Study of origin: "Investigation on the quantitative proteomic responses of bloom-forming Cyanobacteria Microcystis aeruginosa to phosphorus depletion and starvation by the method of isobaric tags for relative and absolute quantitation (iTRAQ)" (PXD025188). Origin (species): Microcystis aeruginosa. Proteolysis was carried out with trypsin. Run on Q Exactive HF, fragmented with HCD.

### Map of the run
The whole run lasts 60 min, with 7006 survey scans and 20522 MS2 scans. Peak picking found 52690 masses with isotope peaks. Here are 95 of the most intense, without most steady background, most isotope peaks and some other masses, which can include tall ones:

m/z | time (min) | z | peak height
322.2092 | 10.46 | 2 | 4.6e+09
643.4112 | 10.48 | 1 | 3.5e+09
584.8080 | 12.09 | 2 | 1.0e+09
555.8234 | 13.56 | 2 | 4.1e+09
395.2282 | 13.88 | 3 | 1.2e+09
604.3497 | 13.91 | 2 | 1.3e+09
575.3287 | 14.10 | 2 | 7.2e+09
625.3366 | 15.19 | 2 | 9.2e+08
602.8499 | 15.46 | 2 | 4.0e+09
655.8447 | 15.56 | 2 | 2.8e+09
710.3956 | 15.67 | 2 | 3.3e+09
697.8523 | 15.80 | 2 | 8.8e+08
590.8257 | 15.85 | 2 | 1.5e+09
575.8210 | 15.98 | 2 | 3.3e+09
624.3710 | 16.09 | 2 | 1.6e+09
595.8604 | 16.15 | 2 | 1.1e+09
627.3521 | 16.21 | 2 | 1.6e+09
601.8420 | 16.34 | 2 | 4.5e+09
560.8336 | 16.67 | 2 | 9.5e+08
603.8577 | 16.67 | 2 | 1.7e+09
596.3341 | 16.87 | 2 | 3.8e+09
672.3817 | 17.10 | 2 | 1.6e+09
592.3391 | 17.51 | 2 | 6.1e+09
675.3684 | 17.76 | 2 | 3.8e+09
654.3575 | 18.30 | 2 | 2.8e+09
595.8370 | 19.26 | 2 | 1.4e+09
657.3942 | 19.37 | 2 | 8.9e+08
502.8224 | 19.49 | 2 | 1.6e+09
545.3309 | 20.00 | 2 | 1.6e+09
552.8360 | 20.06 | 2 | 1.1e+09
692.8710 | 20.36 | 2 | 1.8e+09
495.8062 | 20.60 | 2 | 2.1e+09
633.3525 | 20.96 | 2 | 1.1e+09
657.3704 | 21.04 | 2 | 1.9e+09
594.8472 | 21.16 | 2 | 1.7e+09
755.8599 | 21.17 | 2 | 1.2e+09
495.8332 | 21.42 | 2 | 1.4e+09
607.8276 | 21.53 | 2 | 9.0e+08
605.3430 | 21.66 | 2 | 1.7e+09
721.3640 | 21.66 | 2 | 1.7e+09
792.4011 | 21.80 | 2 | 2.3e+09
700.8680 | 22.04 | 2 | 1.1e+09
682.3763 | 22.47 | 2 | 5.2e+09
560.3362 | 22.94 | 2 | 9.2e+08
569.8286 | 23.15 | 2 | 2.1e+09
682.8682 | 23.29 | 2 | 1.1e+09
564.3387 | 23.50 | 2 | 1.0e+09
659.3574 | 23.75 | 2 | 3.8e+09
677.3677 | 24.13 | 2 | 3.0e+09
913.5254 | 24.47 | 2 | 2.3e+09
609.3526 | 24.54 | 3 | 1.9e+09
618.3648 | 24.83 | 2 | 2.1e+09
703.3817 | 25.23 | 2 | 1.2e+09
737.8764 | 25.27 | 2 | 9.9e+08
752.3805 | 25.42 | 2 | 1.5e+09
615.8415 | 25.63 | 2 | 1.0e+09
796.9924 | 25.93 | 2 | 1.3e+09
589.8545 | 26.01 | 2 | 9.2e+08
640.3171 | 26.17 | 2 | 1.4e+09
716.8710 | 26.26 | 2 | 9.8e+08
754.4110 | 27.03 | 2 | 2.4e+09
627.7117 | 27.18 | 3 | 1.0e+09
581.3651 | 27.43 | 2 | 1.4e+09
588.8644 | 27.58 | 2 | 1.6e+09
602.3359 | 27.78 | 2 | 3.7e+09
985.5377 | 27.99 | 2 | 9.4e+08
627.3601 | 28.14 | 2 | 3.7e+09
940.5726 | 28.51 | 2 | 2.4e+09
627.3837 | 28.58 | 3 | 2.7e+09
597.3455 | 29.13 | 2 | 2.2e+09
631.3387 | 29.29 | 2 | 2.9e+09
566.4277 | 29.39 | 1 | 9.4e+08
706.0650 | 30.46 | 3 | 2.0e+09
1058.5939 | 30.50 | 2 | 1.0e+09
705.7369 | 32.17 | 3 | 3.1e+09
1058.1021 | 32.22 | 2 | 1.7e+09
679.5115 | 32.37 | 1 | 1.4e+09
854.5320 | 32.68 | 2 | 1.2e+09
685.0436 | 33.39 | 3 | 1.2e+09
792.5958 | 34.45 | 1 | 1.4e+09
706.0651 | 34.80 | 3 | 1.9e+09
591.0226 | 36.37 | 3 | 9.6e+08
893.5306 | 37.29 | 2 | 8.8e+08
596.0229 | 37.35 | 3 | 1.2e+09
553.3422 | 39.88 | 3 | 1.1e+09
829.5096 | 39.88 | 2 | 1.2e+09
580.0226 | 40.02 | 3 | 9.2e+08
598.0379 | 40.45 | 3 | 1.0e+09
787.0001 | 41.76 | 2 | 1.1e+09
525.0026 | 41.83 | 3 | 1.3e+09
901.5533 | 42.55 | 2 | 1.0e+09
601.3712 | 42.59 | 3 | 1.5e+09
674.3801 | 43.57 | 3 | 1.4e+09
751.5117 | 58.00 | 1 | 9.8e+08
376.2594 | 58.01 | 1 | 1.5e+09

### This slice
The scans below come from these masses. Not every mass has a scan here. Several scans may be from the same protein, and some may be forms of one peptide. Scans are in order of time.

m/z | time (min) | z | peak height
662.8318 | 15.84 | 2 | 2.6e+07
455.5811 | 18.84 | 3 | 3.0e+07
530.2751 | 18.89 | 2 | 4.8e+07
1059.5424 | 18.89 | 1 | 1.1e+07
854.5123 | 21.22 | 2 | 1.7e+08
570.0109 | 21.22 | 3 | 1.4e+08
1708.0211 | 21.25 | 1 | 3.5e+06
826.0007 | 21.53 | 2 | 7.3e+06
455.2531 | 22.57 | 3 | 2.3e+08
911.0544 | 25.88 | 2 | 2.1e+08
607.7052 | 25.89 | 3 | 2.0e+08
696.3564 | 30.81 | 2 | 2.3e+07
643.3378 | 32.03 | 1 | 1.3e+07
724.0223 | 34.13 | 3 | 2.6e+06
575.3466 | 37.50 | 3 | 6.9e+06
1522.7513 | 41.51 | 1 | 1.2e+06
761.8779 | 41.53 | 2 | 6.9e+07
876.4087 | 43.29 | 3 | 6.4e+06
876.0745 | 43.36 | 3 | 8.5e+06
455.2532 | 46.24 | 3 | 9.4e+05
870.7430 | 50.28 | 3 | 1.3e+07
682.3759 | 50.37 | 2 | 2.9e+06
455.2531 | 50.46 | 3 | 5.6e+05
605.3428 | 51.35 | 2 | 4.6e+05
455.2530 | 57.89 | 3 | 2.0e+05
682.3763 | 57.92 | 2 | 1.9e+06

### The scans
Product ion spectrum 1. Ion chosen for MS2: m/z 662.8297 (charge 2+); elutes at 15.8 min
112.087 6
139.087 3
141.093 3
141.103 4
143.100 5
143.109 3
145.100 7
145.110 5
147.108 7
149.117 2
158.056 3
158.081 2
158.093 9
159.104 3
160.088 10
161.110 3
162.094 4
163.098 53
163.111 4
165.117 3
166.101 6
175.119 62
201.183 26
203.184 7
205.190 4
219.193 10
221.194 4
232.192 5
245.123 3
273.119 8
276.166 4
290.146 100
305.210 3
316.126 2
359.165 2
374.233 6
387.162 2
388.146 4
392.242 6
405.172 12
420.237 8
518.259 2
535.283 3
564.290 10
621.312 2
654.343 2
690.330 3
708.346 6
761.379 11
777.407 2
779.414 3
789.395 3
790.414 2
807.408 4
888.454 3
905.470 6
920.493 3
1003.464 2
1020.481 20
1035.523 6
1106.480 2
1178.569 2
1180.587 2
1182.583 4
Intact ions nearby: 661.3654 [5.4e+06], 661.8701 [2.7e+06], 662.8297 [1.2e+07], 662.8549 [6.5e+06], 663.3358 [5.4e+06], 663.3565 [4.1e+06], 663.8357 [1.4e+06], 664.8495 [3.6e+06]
Proposed sequence: (+304.21)-SGDGSVLDDR
Confidence: 0.99
Other contenders: none found
Protein: Phycocyanin beta subunit (cpcB1, B0JHB5)
Marked peaks:
mz,ion
112.087,immonium R-NH3
158.093,y1-NH3
175.119,y1
273.119,y2-NH3
290.146,y2
305.210,cleaved tag
387.162,y3-H2O
388.146,y3-NH3
392.242,b1
405.172,y3
518.259,y4
564.290,b3
621.312,b4
690.330,b5-H2O
708.346,b5
761.379,y7
779.414,a6
789.395,b6-H2O
807.408,b6
920.493,b7
1035.523,b8

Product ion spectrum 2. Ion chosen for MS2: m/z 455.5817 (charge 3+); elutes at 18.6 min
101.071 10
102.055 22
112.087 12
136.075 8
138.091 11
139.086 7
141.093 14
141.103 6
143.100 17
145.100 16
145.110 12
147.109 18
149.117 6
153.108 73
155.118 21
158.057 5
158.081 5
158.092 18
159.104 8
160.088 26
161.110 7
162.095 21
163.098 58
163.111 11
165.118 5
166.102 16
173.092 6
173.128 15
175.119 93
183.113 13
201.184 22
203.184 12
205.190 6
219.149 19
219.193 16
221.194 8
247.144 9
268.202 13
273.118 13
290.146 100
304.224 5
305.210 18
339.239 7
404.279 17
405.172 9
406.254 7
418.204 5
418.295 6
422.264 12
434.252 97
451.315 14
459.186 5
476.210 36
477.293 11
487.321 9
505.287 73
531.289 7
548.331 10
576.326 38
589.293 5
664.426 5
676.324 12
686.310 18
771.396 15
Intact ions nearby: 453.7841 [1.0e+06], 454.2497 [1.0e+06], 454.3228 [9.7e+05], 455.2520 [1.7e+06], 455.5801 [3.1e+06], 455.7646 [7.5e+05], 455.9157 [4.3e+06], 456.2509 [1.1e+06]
Proposed sequence: (+304.21)-EAALSIAN(+0.98)DR
Confidence: 0.99
Other contenders: none found
Protein: Phycocyanin beta subunit (cpcB1, B0JHB5)
Marked peaks:
mz,ion
102.055,immonium E
112.087,immonium R-NH3
158.092,y1-NH3
175.119,y1
273.118,y2-NH3
290.146,y2
305.210,cleaved tag
405.172,y3
406.254,a1
434.252,b1
459.186,y4-NH3
476.210,y4
477.293,a2
505.287,b2
548.331,a3
576.326,b3
589.293,y5
676.324,y6
771.396,y7-H2O

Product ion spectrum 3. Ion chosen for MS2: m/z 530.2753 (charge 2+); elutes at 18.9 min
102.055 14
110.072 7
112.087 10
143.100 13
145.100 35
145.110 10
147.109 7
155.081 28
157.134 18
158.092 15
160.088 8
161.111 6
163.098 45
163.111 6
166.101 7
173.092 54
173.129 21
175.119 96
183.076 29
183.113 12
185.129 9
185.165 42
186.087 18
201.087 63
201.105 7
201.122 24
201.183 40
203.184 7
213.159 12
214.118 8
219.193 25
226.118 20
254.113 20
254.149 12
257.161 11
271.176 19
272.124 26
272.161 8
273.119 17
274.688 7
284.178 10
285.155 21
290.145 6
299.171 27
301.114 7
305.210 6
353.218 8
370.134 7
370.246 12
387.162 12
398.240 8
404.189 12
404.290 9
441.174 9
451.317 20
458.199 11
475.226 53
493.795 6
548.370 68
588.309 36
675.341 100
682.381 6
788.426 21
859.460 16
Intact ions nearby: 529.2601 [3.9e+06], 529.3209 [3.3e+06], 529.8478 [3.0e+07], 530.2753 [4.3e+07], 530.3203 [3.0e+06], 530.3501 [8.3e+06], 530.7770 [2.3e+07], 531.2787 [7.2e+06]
Proposed sequence: EAALSIANDR
Confidence: 0.99
Other contenders: none found
Protein: Phycocyanin beta subunit (cpcB1, B0JHB5)
Marked peaks:
mz,ion
102.055,a1
112.087,immonium R-NH3
157.134,int. AL-CO
158.092,y1-NH3
173.092,a2
173.129,int. LS-CO
175.119,y1
183.076,b2-H2O
183.113,int. LS-H2O
185.129,int. AL
186.087,int. AN
201.087,b2
201.122,int. LS
254.113,b3-H2O
254.149,int. ALS-H2O
272.124,b3
272.161,int. ALS
273.119,y2-NH3
290.145,y2
299.171,int. IAN
301.114,int. AND
387.162,y3-NH3
404.189,y3
458.199,y4-NH3
475.226,y4
588.309,y5
675.341,y6
788.426,y7
859.460,y8

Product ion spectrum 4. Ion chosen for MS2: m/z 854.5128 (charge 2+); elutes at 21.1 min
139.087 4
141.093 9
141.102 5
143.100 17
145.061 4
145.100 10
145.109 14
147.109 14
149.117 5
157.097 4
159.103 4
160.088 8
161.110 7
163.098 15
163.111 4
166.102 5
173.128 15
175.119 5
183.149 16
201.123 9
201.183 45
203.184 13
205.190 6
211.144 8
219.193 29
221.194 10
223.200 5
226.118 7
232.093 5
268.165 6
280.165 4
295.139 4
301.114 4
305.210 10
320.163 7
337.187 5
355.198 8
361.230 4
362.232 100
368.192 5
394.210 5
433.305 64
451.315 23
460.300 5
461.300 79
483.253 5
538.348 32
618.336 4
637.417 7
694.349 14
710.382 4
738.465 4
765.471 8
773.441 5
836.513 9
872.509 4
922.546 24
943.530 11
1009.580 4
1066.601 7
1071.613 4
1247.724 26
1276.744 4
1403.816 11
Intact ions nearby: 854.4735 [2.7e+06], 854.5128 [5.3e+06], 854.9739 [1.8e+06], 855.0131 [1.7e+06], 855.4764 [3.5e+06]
Proposed sequence: (+304.21)-GVPGASVAAGVSK(+304.21)
Confidence: 0.99
Other contenders: none found
Protein: Phycocyanin beta subunit (cpcB1, B0JHB5)
Marked peaks:
mz,ion
157.097,int. GV
226.118,int. PGA
305.210,cleaved tag
362.232,b1
433.305,a2
451.315,y1
461.300,b2
483.253,int. PGASVA
538.348,y2
637.417,y3
765.471,y5
773.441,b6
836.513,y6
872.509,b7
1071.613,b10
1247.724,y11

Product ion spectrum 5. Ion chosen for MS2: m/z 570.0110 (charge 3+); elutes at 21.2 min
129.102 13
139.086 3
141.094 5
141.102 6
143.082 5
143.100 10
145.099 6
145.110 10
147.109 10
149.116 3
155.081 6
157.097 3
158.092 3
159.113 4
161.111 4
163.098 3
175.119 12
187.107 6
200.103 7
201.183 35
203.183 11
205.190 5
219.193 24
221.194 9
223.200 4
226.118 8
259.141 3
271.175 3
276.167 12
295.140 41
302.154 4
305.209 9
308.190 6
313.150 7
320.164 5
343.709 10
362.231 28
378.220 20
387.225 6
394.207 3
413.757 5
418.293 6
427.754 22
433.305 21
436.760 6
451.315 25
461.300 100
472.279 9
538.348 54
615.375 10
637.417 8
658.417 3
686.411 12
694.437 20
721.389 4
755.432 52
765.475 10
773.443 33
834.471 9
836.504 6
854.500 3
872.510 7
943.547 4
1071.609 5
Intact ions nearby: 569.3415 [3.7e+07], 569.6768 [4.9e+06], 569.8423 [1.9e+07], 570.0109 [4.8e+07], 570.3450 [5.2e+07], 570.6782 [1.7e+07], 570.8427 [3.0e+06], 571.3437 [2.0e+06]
The same neutral mass as scan 4, in a different charge state and at about the same time. The peaks in common include scan 4's b6, b7, b10, y1, y2, y3, y5 and y6.
Proposed sequence: (+304.21)-GVPGASVAAGVSK(+304.21)
Confidence: 0.99
Other contenders: none found
Protein: Phycocyanin beta subunit (cpcB1, B0JHB5)
Marked peaks:
mz,ion
129.102,int. GV-CO
143.082,int. AA
155.081,int. PG
157.097,int. GV
159.113,int. SV-CO
187.107,int. SV
200.103,int. AAG
226.118,int. PGA
305.209,cleaved tag
313.150,int. PGAS
362.231,b1
433.305,a2
451.315,y1
461.300,b2
538.348,y2
615.375,b4
637.417,y3
658.417,a5
686.411,b5
694.437,y4
755.432,b6-H2O
765.475,y5
773.443,b6
836.504,y6
854.500,b7-H2O
872.510,b7
943.547,b8
1071.609,b10

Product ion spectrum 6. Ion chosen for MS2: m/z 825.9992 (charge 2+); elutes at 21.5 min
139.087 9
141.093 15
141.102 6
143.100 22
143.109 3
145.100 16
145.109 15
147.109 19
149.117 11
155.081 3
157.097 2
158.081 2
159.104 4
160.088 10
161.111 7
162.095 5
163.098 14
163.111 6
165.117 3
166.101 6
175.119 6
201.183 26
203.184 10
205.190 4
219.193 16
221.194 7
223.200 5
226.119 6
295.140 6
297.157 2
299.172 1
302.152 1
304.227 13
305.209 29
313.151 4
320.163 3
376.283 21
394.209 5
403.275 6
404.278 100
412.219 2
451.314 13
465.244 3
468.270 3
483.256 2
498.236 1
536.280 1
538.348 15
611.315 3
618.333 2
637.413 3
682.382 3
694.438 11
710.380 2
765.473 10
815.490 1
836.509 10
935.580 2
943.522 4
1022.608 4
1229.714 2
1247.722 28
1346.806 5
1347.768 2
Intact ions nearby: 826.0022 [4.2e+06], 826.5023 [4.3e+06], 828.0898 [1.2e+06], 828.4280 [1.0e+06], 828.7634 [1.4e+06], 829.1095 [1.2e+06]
Compared with scan 4, this peptide measures about 57.03 Da lighter. Recurring here: scan 4's y1, y2, y3, y5, y6 and y11. Shifted by that mass: scan 4's b2 to 404.278 (b1 here), b7 to 815.490 (b6 here).
Proposed sequence: (+304.21)-VPGASVAAGVSK(+304.21)
Confidence: 0.99
Other contenders: none found
Protein: Phycocyanin beta subunit (cpcB1, B0JHB5)
Marked peaks:
mz,ion
226.119,int. PGA
299.172,int. VAAG
305.209,cleaved tag
313.151,int. PGAS
376.283,a1
404.278,b1
412.219,int. PGASV
451.314,y1
483.256,int. PGASVA
538.348,y2
637.413,y3
694.438,y4
765.473,y5
815.490,b6
836.509,y6
935.580,y7
1022.608,y8
1229.714,y11-H2O
1247.722,y11

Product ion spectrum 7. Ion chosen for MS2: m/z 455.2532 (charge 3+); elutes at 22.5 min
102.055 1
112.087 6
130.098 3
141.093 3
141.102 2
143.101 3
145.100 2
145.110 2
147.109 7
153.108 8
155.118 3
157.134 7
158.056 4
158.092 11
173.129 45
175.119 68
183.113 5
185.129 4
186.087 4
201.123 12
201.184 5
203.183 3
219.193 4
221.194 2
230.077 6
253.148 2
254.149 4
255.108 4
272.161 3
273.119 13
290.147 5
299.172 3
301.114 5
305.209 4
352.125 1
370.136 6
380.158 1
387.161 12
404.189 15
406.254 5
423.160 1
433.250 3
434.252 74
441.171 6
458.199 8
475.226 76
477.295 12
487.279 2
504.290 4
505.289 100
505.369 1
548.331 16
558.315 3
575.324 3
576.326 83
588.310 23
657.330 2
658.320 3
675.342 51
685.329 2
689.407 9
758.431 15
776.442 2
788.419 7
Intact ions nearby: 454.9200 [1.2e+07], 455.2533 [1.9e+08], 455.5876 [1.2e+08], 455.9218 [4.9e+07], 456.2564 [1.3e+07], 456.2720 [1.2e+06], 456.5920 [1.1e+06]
Compared with scan 3, this peptide measures about 304.20 Da heavier. The peaks in common include scan 3's y1, y2, y3, y4, y5, y6 and y7. Moved by the same mass: that scan's b2 to 505.289, b3 to 576.326.
Proposed sequence: (+304.21)-EAALSIANDR
Confidence: 0.99
Other contenders: none found
Protein: Phycocyanin beta subunit (cpcB1, B0JHB5)
Marked peaks:
mz,ion
102.055,immonium E
112.087,immonium R-NH3
157.134,int. AL-CO
158.092,y1-NH3
173.129,int. LS-CO
175.119,y1
183.113,int. LS-H2O
185.129,int. AL
186.087,int. AN
201.123,int. LS
230.077,int. ND
254.149,int. ALS-H2O
272.161,int. ALS
273.119,y2-NH3
290.147,y2
299.172,int. IAN
301.114,int. AND
305.209,cleaved tag
387.161,y3-NH3
404.189,y3
406.254,a1
434.252,b1
458.199,y4-NH3
475.226,y4
477.295,a2
487.279,b2-H2O
505.289,b2
548.331,a3
558.315,b3-H2O
576.326,b3
588.310,y5
657.330,y6-H2O
658.320,y6-NH3
675.342,y6
689.407,b4
758.431,b5-H2O
776.442,b5
788.419,y7

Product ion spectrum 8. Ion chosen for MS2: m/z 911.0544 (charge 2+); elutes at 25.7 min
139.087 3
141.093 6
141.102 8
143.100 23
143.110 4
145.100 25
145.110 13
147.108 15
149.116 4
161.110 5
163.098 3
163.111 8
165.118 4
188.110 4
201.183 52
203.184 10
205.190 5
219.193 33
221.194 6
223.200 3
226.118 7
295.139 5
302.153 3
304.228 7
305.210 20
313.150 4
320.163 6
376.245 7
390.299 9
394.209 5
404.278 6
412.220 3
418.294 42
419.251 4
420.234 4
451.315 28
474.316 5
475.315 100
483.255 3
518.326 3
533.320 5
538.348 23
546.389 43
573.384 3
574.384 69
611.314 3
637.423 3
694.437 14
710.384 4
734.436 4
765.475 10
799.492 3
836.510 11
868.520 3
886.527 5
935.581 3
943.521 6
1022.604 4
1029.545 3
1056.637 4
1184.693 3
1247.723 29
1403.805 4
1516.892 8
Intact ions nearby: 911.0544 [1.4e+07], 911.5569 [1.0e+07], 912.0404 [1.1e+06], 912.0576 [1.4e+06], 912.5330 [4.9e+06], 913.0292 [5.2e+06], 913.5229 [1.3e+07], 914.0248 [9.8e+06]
Compared with scan 5, this peptide measures about 113.08 Da heavier. The peaks in common include scan 5's y1, y2, y3, y4, y5 and y6. Shifted by that mass: scan 5's b1 to 475.315 (b2 here), b2 to 574.384 (b3 here), b5 to 799.492 (b6 here), b6 to 886.527 (b7 here), b8 to 1056.637 (b9 here).
Proposed sequence: (+304.21)-LGVPGASVAAGVSK(+304.21)
Confidence: 0.99
Other contenders: none found
Protein: Phycocyanin beta subunit (cpcB1, B0JHB5)
Marked peaks:
mz,ion
226.118,int. PGA
305.210,cleaved tag
313.150,int. PGAS
390.299,a1
412.220,int. PGASV
418.294,b1
451.315,y1
475.315,b2
483.255,int. PGASVA
538.348,y2
546.389,a3
574.384,b3
637.423,y3
694.437,y4
765.475,y5
799.492,b6
836.510,y6
868.520,b7-H2O
886.527,b7
935.581,y7
1022.604,y8
1056.637,b9
1184.693,b11
1247.723,y11
1403.805,y13

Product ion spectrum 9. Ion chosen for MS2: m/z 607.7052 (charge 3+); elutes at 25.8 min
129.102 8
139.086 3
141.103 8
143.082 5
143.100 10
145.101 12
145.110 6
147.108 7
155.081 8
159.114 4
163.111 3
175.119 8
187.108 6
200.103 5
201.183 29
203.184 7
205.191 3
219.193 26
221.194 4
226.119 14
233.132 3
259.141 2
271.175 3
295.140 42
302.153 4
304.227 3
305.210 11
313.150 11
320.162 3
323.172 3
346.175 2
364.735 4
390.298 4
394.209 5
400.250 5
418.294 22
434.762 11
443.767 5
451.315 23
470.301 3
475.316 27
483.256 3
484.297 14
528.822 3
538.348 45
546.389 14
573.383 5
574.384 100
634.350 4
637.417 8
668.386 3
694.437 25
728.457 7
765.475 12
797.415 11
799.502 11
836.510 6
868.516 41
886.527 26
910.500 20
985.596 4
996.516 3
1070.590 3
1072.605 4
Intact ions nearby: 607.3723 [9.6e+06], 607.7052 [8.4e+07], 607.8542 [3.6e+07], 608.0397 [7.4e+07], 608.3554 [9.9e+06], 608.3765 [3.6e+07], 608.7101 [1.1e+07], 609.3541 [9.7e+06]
Same neutral mass as scan 8, at another charge and at about the same time. Recurring here: that scan's b6, b7, y1, y2, y3, y4, y5 and y6.
Proposed sequence: (+304.21)-LGVPGASVAAGVSK(+304.21)
Confidence: 0.99
Other contenders: none found
Protein: Phycocyanin beta subunit (cpcB1, B0JHB5)
Marked peaks:
mz,ion
143.082,int. AA
155.081,int. PG
159.114,int. SV-CO
187.108,int. SV
200.103,int. AAG
226.119,int. PGA
305.210,cleaved tag
313.150,int. PGAS
390.298,a1
418.294,b1
451.315,y1
475.316,b2
483.256,int. PGASVA
538.348,y2
546.389,a3
574.384,b3
637.417,y3
694.437,y4
728.457,b5
765.475,y5
799.502,b6
836.510,y6
868.516,b7-H2O
886.527,b7
985.596,b8

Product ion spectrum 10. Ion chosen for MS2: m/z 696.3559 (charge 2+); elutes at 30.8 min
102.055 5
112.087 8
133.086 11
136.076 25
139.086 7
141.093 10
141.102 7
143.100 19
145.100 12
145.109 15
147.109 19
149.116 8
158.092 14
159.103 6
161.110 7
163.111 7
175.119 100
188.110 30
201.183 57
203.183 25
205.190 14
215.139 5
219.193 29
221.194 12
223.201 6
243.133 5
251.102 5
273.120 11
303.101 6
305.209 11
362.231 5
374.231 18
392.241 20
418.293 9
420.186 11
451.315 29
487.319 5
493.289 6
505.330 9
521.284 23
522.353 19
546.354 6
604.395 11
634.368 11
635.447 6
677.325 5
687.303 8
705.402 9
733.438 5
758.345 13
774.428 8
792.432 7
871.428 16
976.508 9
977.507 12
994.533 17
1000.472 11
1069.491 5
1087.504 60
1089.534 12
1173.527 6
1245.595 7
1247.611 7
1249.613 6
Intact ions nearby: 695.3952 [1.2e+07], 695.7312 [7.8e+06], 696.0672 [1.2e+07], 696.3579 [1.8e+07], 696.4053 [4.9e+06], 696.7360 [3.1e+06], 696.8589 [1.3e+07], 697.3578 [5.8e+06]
Proposed sequence: (+304.21)-SEIASYFDR
Confidence: 0.99
Other contenders: none found
Protein: Phycocyanin beta subunit (cpcB1, B0JHB5)
Marked peaks:
mz,ion
102.055,immonium E
112.087,immonium R-NH3
136.076,immonium Y
158.092,y1-NH3
175.119,y1
273.120,y2-NH3
305.209,cleaved tag
392.241,b1
420.186,y3-NH3
493.289,a2
521.284,b2
634.368,b3
687.303,y5
705.402,b4
758.345,y6
774.428,b5-H2O
792.432,b5
871.428,y7
1000.472,y8

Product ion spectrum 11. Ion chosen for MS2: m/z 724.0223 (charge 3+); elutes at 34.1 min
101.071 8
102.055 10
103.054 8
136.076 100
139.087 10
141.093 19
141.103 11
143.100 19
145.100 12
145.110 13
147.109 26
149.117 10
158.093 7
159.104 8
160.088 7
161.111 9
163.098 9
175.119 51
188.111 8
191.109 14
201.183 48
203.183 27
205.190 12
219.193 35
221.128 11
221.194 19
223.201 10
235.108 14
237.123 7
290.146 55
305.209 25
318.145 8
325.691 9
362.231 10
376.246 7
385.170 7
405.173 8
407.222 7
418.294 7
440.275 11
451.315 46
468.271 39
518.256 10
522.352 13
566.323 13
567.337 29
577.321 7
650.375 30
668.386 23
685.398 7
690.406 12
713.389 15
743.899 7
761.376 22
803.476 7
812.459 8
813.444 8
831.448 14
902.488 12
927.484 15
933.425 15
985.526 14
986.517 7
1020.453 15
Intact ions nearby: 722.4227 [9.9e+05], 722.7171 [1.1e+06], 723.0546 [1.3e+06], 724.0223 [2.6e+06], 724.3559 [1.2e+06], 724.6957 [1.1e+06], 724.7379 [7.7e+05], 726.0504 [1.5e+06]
Compared with scan 1, the neutral mass is about 845.40 Da heavier. Shared peaks include scan 1's y1, y2, y3, y4 and y7.
Proposed sequence: (+304.21)-YVTYATFSGDGSVLDDR
Confidence: 0.99
Other contenders: none found
Protein: Phycocyanin beta subunit (cpcB1, B0JHB5)
Marked peaks:
mz,ion
136.076,immonium Y
158.093,y1-NH3
175.119,y1
235.108,int. YA
290.146,y2
305.209,cleaved tag
405.173,y3
440.275,a1
468.271,b1
518.256,y4
567.337,b2
650.375,b3-H2O
668.386,b3
761.376,y7
813.444,b4-H2O
831.448,b4
902.488,b5
933.425,y9
985.526,b6-H2O
1020.453,y10

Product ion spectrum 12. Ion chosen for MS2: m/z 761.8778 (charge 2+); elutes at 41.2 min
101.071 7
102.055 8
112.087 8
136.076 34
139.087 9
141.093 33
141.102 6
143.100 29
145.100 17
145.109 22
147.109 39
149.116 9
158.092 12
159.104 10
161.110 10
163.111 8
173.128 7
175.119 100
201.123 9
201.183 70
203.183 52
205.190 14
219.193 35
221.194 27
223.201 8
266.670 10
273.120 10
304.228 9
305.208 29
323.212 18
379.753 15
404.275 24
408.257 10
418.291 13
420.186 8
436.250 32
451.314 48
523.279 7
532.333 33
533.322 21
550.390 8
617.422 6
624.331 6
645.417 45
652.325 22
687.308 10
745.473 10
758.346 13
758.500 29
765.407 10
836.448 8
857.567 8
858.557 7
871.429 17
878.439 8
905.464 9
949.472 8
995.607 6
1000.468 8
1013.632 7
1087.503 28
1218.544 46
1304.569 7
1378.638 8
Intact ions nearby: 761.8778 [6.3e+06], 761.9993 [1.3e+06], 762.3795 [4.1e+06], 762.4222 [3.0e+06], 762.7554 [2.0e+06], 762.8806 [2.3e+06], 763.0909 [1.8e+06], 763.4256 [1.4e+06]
Compared with scan 10, this peptide measures about 131.04 Da heavier. Recurring here: that scan's y1, y5, y6, y7 and y8. Moved by the same mass: that scan's b1 to 523.279 (b2 here), b2 to 652.325 (b3 here), b3 to 765.407 (b4 here), b4 to 836.448 (b5 here).
Proposed sequence: (+304.21)-MSEIASYFDR
Confidence: 0.99
Other contenders: none found
Protein: Phycocyanin beta subunit (cpcB1, B0JHB5)
Marked peaks:
mz,ion
102.055,immonium E
112.087,immonium R-NH3
136.076,immonium Y
158.092,y1-NH3
175.119,y1
273.120,y2-NH3
408.257,a1
420.186,y3-NH3
436.250,b1
523.279,b2
624.331,a3
652.325,b3
687.308,y5
758.346,y6
765.407,b4
836.448,b5
871.429,y7
905.464,b6-H2O
1000.468,y8
1087.503,y9

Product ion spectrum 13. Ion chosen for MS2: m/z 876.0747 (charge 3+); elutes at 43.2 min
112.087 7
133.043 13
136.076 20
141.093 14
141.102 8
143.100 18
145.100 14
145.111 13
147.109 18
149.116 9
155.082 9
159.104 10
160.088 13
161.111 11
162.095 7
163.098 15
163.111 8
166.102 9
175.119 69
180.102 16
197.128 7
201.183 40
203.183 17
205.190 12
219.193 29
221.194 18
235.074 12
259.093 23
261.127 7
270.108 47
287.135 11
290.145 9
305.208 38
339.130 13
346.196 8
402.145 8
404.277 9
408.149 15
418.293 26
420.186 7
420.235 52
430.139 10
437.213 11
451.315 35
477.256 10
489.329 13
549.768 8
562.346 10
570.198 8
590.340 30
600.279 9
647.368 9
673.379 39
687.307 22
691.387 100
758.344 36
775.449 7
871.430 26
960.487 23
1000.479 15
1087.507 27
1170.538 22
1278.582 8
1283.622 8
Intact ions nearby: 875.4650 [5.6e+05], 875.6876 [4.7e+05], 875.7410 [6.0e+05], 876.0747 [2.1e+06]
Proposed sequence: (+304.21)-N(+0.98)GITPGDC(+57.02)SALM(+15.99)SEIASYFDR as its M+1 isotope
Confidence: 0.90
Other contenders: none found
Protein: Phycocyanin beta subunit (cpcB1, B0JHB5)
Marked peaks:
mz,ion
112.087,immonium R-NH3
133.043,immonium C(cam)
136.076,immonium Y
155.082,int. PG
175.119,y1
235.074,int. M(+15.99)S
261.127,int. LM(+15.99)
270.108,int. PGD
290.145,y2
420.186,y3-NH3
420.235,b1
430.139,int. PGDC(+57.02)
437.213,y3
477.256,b2
562.346,a3
590.340,b3
600.279,y4
673.379,b4-H2O
687.307,y5
691.387,b4
758.344,y6
871.430,y7
960.487,b7
1000.479,y8
1087.507,y9
1170.538,y10-CH4SO
1278.582,b10
1283.622,y11-CH4SO

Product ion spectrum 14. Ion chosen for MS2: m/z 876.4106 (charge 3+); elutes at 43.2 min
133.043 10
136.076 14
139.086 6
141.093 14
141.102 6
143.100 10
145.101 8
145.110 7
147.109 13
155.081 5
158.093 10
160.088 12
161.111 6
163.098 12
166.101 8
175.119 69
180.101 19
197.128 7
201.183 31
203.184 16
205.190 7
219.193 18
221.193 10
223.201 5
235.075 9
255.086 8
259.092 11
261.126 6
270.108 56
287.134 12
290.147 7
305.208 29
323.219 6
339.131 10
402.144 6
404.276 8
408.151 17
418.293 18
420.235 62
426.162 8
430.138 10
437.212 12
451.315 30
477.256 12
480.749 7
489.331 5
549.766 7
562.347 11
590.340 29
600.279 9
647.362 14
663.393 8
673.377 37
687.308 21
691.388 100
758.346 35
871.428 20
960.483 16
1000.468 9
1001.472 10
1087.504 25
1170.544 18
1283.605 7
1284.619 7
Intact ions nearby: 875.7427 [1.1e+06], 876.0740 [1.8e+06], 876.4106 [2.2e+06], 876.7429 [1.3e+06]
Proposed sequence: (+304.21)-N(+0.98)GITPGDC(+57.02)SALM(+15.99)SEIASYFDR as its M+2 isotope
Confidence: 0.90
Other contenders: none found
Protein: Phycocyanin beta subunit (cpcB1, B0JHB5)
Marked peaks:
mz,ion
133.043,immonium C(cam)
136.076,immonium Y
155.081,int. PG
158.093,y1-NH3
175.119,y1
235.075,int. M(+15.99)S
261.126,int. LM(+15.99)
270.108,int. PGD
290.147,y2
420.235,b1
426.162,int. YFD
430.138,int. PGDC(+57.02)
437.212,y3
477.256,b2
562.347,a3
590.340,b3
600.279,y4
663.393,a4
673.377,b4-H2O
687.308,y5
691.388,b4
758.346,y6
871.428,y7
960.483,b7
1000.468,y8
1001.472,y8 M+1
1087.504,y9
1170.544,y10-CH4SO

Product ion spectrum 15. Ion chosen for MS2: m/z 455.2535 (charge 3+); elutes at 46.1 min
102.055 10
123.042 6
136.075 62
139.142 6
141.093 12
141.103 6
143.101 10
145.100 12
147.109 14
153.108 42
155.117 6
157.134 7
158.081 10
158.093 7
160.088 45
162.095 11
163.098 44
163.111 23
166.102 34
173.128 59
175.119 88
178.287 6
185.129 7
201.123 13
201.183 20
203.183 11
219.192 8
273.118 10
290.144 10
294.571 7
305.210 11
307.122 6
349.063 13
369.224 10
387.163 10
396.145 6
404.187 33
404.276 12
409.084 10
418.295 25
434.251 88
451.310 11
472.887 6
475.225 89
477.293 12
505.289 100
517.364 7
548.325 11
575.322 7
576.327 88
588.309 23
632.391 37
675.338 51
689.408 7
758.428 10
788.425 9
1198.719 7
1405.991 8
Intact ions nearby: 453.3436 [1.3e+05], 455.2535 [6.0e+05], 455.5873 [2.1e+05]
The same precursor as scan 7, but 24 min later. The peaks in common include scan 7's b4, y1, y2, y3, y4, y5, y6 and y7.
Proposed sequence: (+304.21)-EAALSIANDR
Confidence: 0.99
Other contenders: none found
Protein: Phycocyanin beta subunit (cpcB1, B0JHB5)
Marked peaks:
mz,ion
102.055,immonium E
157.134,int. AL-CO
158.093,y1-NH3
173.128,int. LS-CO
175.119,y1
185.129,int. AL
201.123,int. LS
273.118,y2-NH3
290.144,y2
305.210,cleaved tag
387.163,y3-NH3
404.187,y3
434.251,b1
475.225,y4
477.293,a2
505.289,b2
548.325,a3
576.327,b3
588.309,y5
675.338,y6
689.408,b4
758.428,b5-H2O
788.425,y7

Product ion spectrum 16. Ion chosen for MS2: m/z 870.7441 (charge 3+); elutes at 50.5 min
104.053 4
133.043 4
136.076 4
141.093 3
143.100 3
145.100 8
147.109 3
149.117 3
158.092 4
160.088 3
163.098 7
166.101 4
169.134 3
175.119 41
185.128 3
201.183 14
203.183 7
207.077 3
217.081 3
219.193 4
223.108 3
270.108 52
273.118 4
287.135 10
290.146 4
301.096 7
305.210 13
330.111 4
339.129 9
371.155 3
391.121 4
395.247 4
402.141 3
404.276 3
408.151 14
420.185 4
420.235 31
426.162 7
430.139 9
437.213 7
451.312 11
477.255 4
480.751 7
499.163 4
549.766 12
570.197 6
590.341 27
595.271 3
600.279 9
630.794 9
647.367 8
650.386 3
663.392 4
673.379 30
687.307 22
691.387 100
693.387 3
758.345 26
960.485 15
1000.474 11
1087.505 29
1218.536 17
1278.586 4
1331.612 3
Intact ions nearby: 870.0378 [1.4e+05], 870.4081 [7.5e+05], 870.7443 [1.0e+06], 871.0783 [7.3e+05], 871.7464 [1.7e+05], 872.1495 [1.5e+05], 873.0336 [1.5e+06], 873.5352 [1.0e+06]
Proposed sequence: (+304.21)-N(+0.98)GITPGDC(+57.02)SALMSEIASYFDR as its M+1 isotope
Confidence: 0.90
Other contenders: none found
Protein: Phycocyanin beta subunit (cpcB1, B0JHB5)
Marked peaks:
mz,ion
104.053,immonium M
133.043,immonium C(cam)
136.076,immonium Y
158.092,y1-NH3
175.119,y1
185.128,int. AL
217.081,int. SE
270.108,int. PGD
273.118,y2-NH3
290.146,y2
305.210,cleaved tag
371.155,y6-NH3²⁺
420.185,y3-NH3
420.235,b1
426.162,int. YFD
430.139,int. PGDC(+57.02)
437.213,y3
477.255,b2
590.341,b3
600.279,y4
663.392,a4
673.379,b4-H2O
687.307,y5
691.387,b4
758.345,y6
960.485,b7
1000.474,y8
1087.505,y9
1218.536,y10
1278.586,b10
1331.612,y11

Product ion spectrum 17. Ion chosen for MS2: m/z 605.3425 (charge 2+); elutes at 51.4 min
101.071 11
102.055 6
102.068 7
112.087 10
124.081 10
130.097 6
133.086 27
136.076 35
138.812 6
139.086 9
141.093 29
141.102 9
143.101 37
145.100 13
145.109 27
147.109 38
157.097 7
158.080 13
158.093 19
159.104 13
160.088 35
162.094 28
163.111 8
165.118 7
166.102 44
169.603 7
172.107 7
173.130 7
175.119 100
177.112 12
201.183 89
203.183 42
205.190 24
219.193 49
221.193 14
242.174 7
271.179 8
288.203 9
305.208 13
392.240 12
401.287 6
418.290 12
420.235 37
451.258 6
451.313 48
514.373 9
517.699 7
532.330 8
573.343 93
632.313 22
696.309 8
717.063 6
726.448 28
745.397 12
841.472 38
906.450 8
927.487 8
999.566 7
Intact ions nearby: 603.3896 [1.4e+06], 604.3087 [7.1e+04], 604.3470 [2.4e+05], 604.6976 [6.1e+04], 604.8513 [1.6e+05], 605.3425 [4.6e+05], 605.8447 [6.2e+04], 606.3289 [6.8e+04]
Proposed sequence: (+304.21)-DM(+15.99)EIILR
Confidence: 0.98
Other contenders: none found
Protein: Phycocyanin beta subunit (cpcB1, B0JHB5)
Marked peaks:
mz,ion
102.055,immonium E
112.087,immonium R-NH3
158.093,y1-NH3
175.119,y1
271.179,y2-NH3
288.203,y2
392.240,a1
401.287,y3
420.235,b1
514.373,y4
573.343,prec-CH4SO²⁺
696.309,b3
726.448,y6-CH4SO

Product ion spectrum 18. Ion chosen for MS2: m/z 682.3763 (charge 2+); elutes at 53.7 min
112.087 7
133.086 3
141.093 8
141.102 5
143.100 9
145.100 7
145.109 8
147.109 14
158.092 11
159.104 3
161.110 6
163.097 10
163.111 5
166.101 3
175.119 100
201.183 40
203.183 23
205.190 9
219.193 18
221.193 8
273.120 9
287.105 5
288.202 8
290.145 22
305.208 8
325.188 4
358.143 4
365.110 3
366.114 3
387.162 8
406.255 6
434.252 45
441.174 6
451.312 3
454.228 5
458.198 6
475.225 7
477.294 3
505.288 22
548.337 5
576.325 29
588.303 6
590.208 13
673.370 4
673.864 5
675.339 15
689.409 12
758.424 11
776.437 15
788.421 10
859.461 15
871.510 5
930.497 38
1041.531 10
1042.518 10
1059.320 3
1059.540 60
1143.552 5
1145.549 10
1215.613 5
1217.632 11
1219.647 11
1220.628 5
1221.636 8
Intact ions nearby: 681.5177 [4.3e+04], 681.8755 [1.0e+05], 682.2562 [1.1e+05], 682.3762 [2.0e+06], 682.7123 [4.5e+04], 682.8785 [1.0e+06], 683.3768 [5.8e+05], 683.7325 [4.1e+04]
Same neutral mass as scan 7, in a different charge state, but 31 min later. Recurring here: scan 7's b4, b5, y1, y2, y4, y5, y6 and y7.
Proposed sequence: (+304.21)-EAALSIANDR
Confidence: 0.99
Other contenders: none found
Protein: Phycocyanin beta subunit (cpcB1, B0JHB5)
Marked peaks:
mz,ion
112.087,immonium R-NH3
158.092,y1-NH3
175.119,y1
273.120,y2-NH3
290.145,y2
305.208,cleaved tag
387.162,y3-NH3
406.255,a1
434.252,b1
458.198,y4-NH3
475.225,y4
477.294,a2
505.288,b2
548.337,a3
576.325,b3
588.303,y5
673.370,prec-H2O²⁺
673.864,prec-NH3²⁺
675.339,y6
689.409,b4
758.424,b5-H2O
776.437,b5
788.421,y7
859.461,y8
871.510,b6-H2O
930.497,y9

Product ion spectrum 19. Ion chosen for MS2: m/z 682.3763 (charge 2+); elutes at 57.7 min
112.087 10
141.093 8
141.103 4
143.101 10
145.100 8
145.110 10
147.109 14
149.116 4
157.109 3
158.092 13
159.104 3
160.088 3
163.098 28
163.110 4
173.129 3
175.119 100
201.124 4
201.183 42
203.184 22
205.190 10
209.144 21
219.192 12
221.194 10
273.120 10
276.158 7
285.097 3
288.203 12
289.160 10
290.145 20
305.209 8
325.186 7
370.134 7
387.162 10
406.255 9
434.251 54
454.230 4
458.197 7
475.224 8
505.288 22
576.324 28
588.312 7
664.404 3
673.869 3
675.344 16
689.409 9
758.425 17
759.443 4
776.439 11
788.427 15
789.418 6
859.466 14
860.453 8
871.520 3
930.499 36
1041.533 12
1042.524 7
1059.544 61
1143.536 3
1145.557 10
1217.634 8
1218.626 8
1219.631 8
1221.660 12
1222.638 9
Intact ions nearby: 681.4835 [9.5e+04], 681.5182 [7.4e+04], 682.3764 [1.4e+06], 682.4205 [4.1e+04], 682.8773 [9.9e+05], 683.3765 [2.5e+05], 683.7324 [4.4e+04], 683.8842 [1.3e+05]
The same precursor as scan 18, but 4 min later. Recurring here: that scan's y1, y2, y4, y5, y6, y7, y8 and y9.
Proposed sequence: (+304.21)-EAALSIANDR
Confidence: 0.99
Other contenders: none found
Protein: Phycocyanin beta subunit (cpcB1, B0JHB5)
Marked peaks:
mz,ion
112.087,immonium R-NH3
157.109,y1-H2O
158.092,y1-NH3
173.129,int. LS-CO
175.119,y1
201.124,int. LS
273.120,y2-NH3
290.145,y2
387.162,y3-NH3
406.255,a1
434.251,b1
458.197,y4-NH3
475.224,y4
505.288,b2
576.324,b3
588.312,y5
673.869,prec-NH3²⁺
675.344,y6
689.409,b4
758.425,b5-H2O
776.439,b5
788.427,y7
859.466,y8
871.520,b6-H2O
930.499,y9

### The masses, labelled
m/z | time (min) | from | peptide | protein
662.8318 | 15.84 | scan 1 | (+304.21)-SGDGSVLDDR | cpcB1
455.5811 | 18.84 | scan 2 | (+304.21)-EAALSIAN(+0.98)DR | cpcB1
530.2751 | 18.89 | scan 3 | EAALSIANDR | cpcB1
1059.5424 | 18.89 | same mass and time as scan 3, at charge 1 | EAALSIANDR | cpcB1
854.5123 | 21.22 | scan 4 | (+304.21)-GVPGASVAAGVSK(+304.21) | cpcB1
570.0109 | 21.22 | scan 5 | (+304.21)-GVPGASVAAGVSK(+304.21) | cpcB1
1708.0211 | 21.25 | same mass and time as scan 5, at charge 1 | (+304.21)-GVPGASVAAGVSK(+304.21) | cpcB1
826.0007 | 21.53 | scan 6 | (+304.21)-VPGASVAAGVSK(+304.21) | cpcB1
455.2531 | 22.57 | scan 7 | (+304.21)-EAALSIANDR | cpcB1
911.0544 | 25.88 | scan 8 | (+304.21)-LGVPGASVAAGVSK(+304.21) | cpcB1
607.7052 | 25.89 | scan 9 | (+304.21)-LGVPGASVAAGVSK(+304.21) | cpcB1
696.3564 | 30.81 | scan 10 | (+304.21)-SEIASYFDR | cpcB1
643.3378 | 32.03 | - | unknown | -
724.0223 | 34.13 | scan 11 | (+304.21)-YVTYATFSGDGSVLDDR | cpcB1
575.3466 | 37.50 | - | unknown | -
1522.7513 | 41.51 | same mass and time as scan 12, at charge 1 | (+304.21)-MSEIASYFDR | cpcB1
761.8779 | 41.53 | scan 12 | (+304.21)-MSEIASYFDR | cpcB1
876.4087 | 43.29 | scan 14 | (+304.21)-N(+0.98)GITPGDC(+57.02)SALM(+15.99)SEIASYFDR as its M+2 isotope | cpcB1
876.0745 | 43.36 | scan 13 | (+304.21)-N(+0.98)GITPGDC(+57.02)SALM(+15.99)SEIASYFDR as its M+1 isotope | cpcB1
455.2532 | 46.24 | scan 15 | (+304.21)-EAALSIANDR | cpcB1
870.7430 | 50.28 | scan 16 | (+304.21)-N(+0.98)GITPGDC(+57.02)SALMSEIASYFDR as its M+1 isotope | cpcB1
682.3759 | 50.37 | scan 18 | (+304.21)-EAALSIANDR | cpcB1
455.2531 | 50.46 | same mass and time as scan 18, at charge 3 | (+304.21)-EAALSIANDR | cpcB1
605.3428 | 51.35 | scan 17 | (+304.21)-DM(+15.99)EIILR | cpcB1
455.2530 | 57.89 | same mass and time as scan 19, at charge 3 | (+304.21)-EAALSIANDR | cpcB1
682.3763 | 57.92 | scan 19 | (+304.21)-EAALSIANDR | cpcB1

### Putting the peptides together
- Scans 1, 2, 3, 4, 5, 6, 7, 8, 9, 10, 11, 12, 13, 14, 15, 16, 17, 18 and 19: 10 peptides of Phycocyanin beta subunit (cpcB1, B0JHB5). These scans cover residues 85-108, 120-133 and 136-166 of its 172 residues.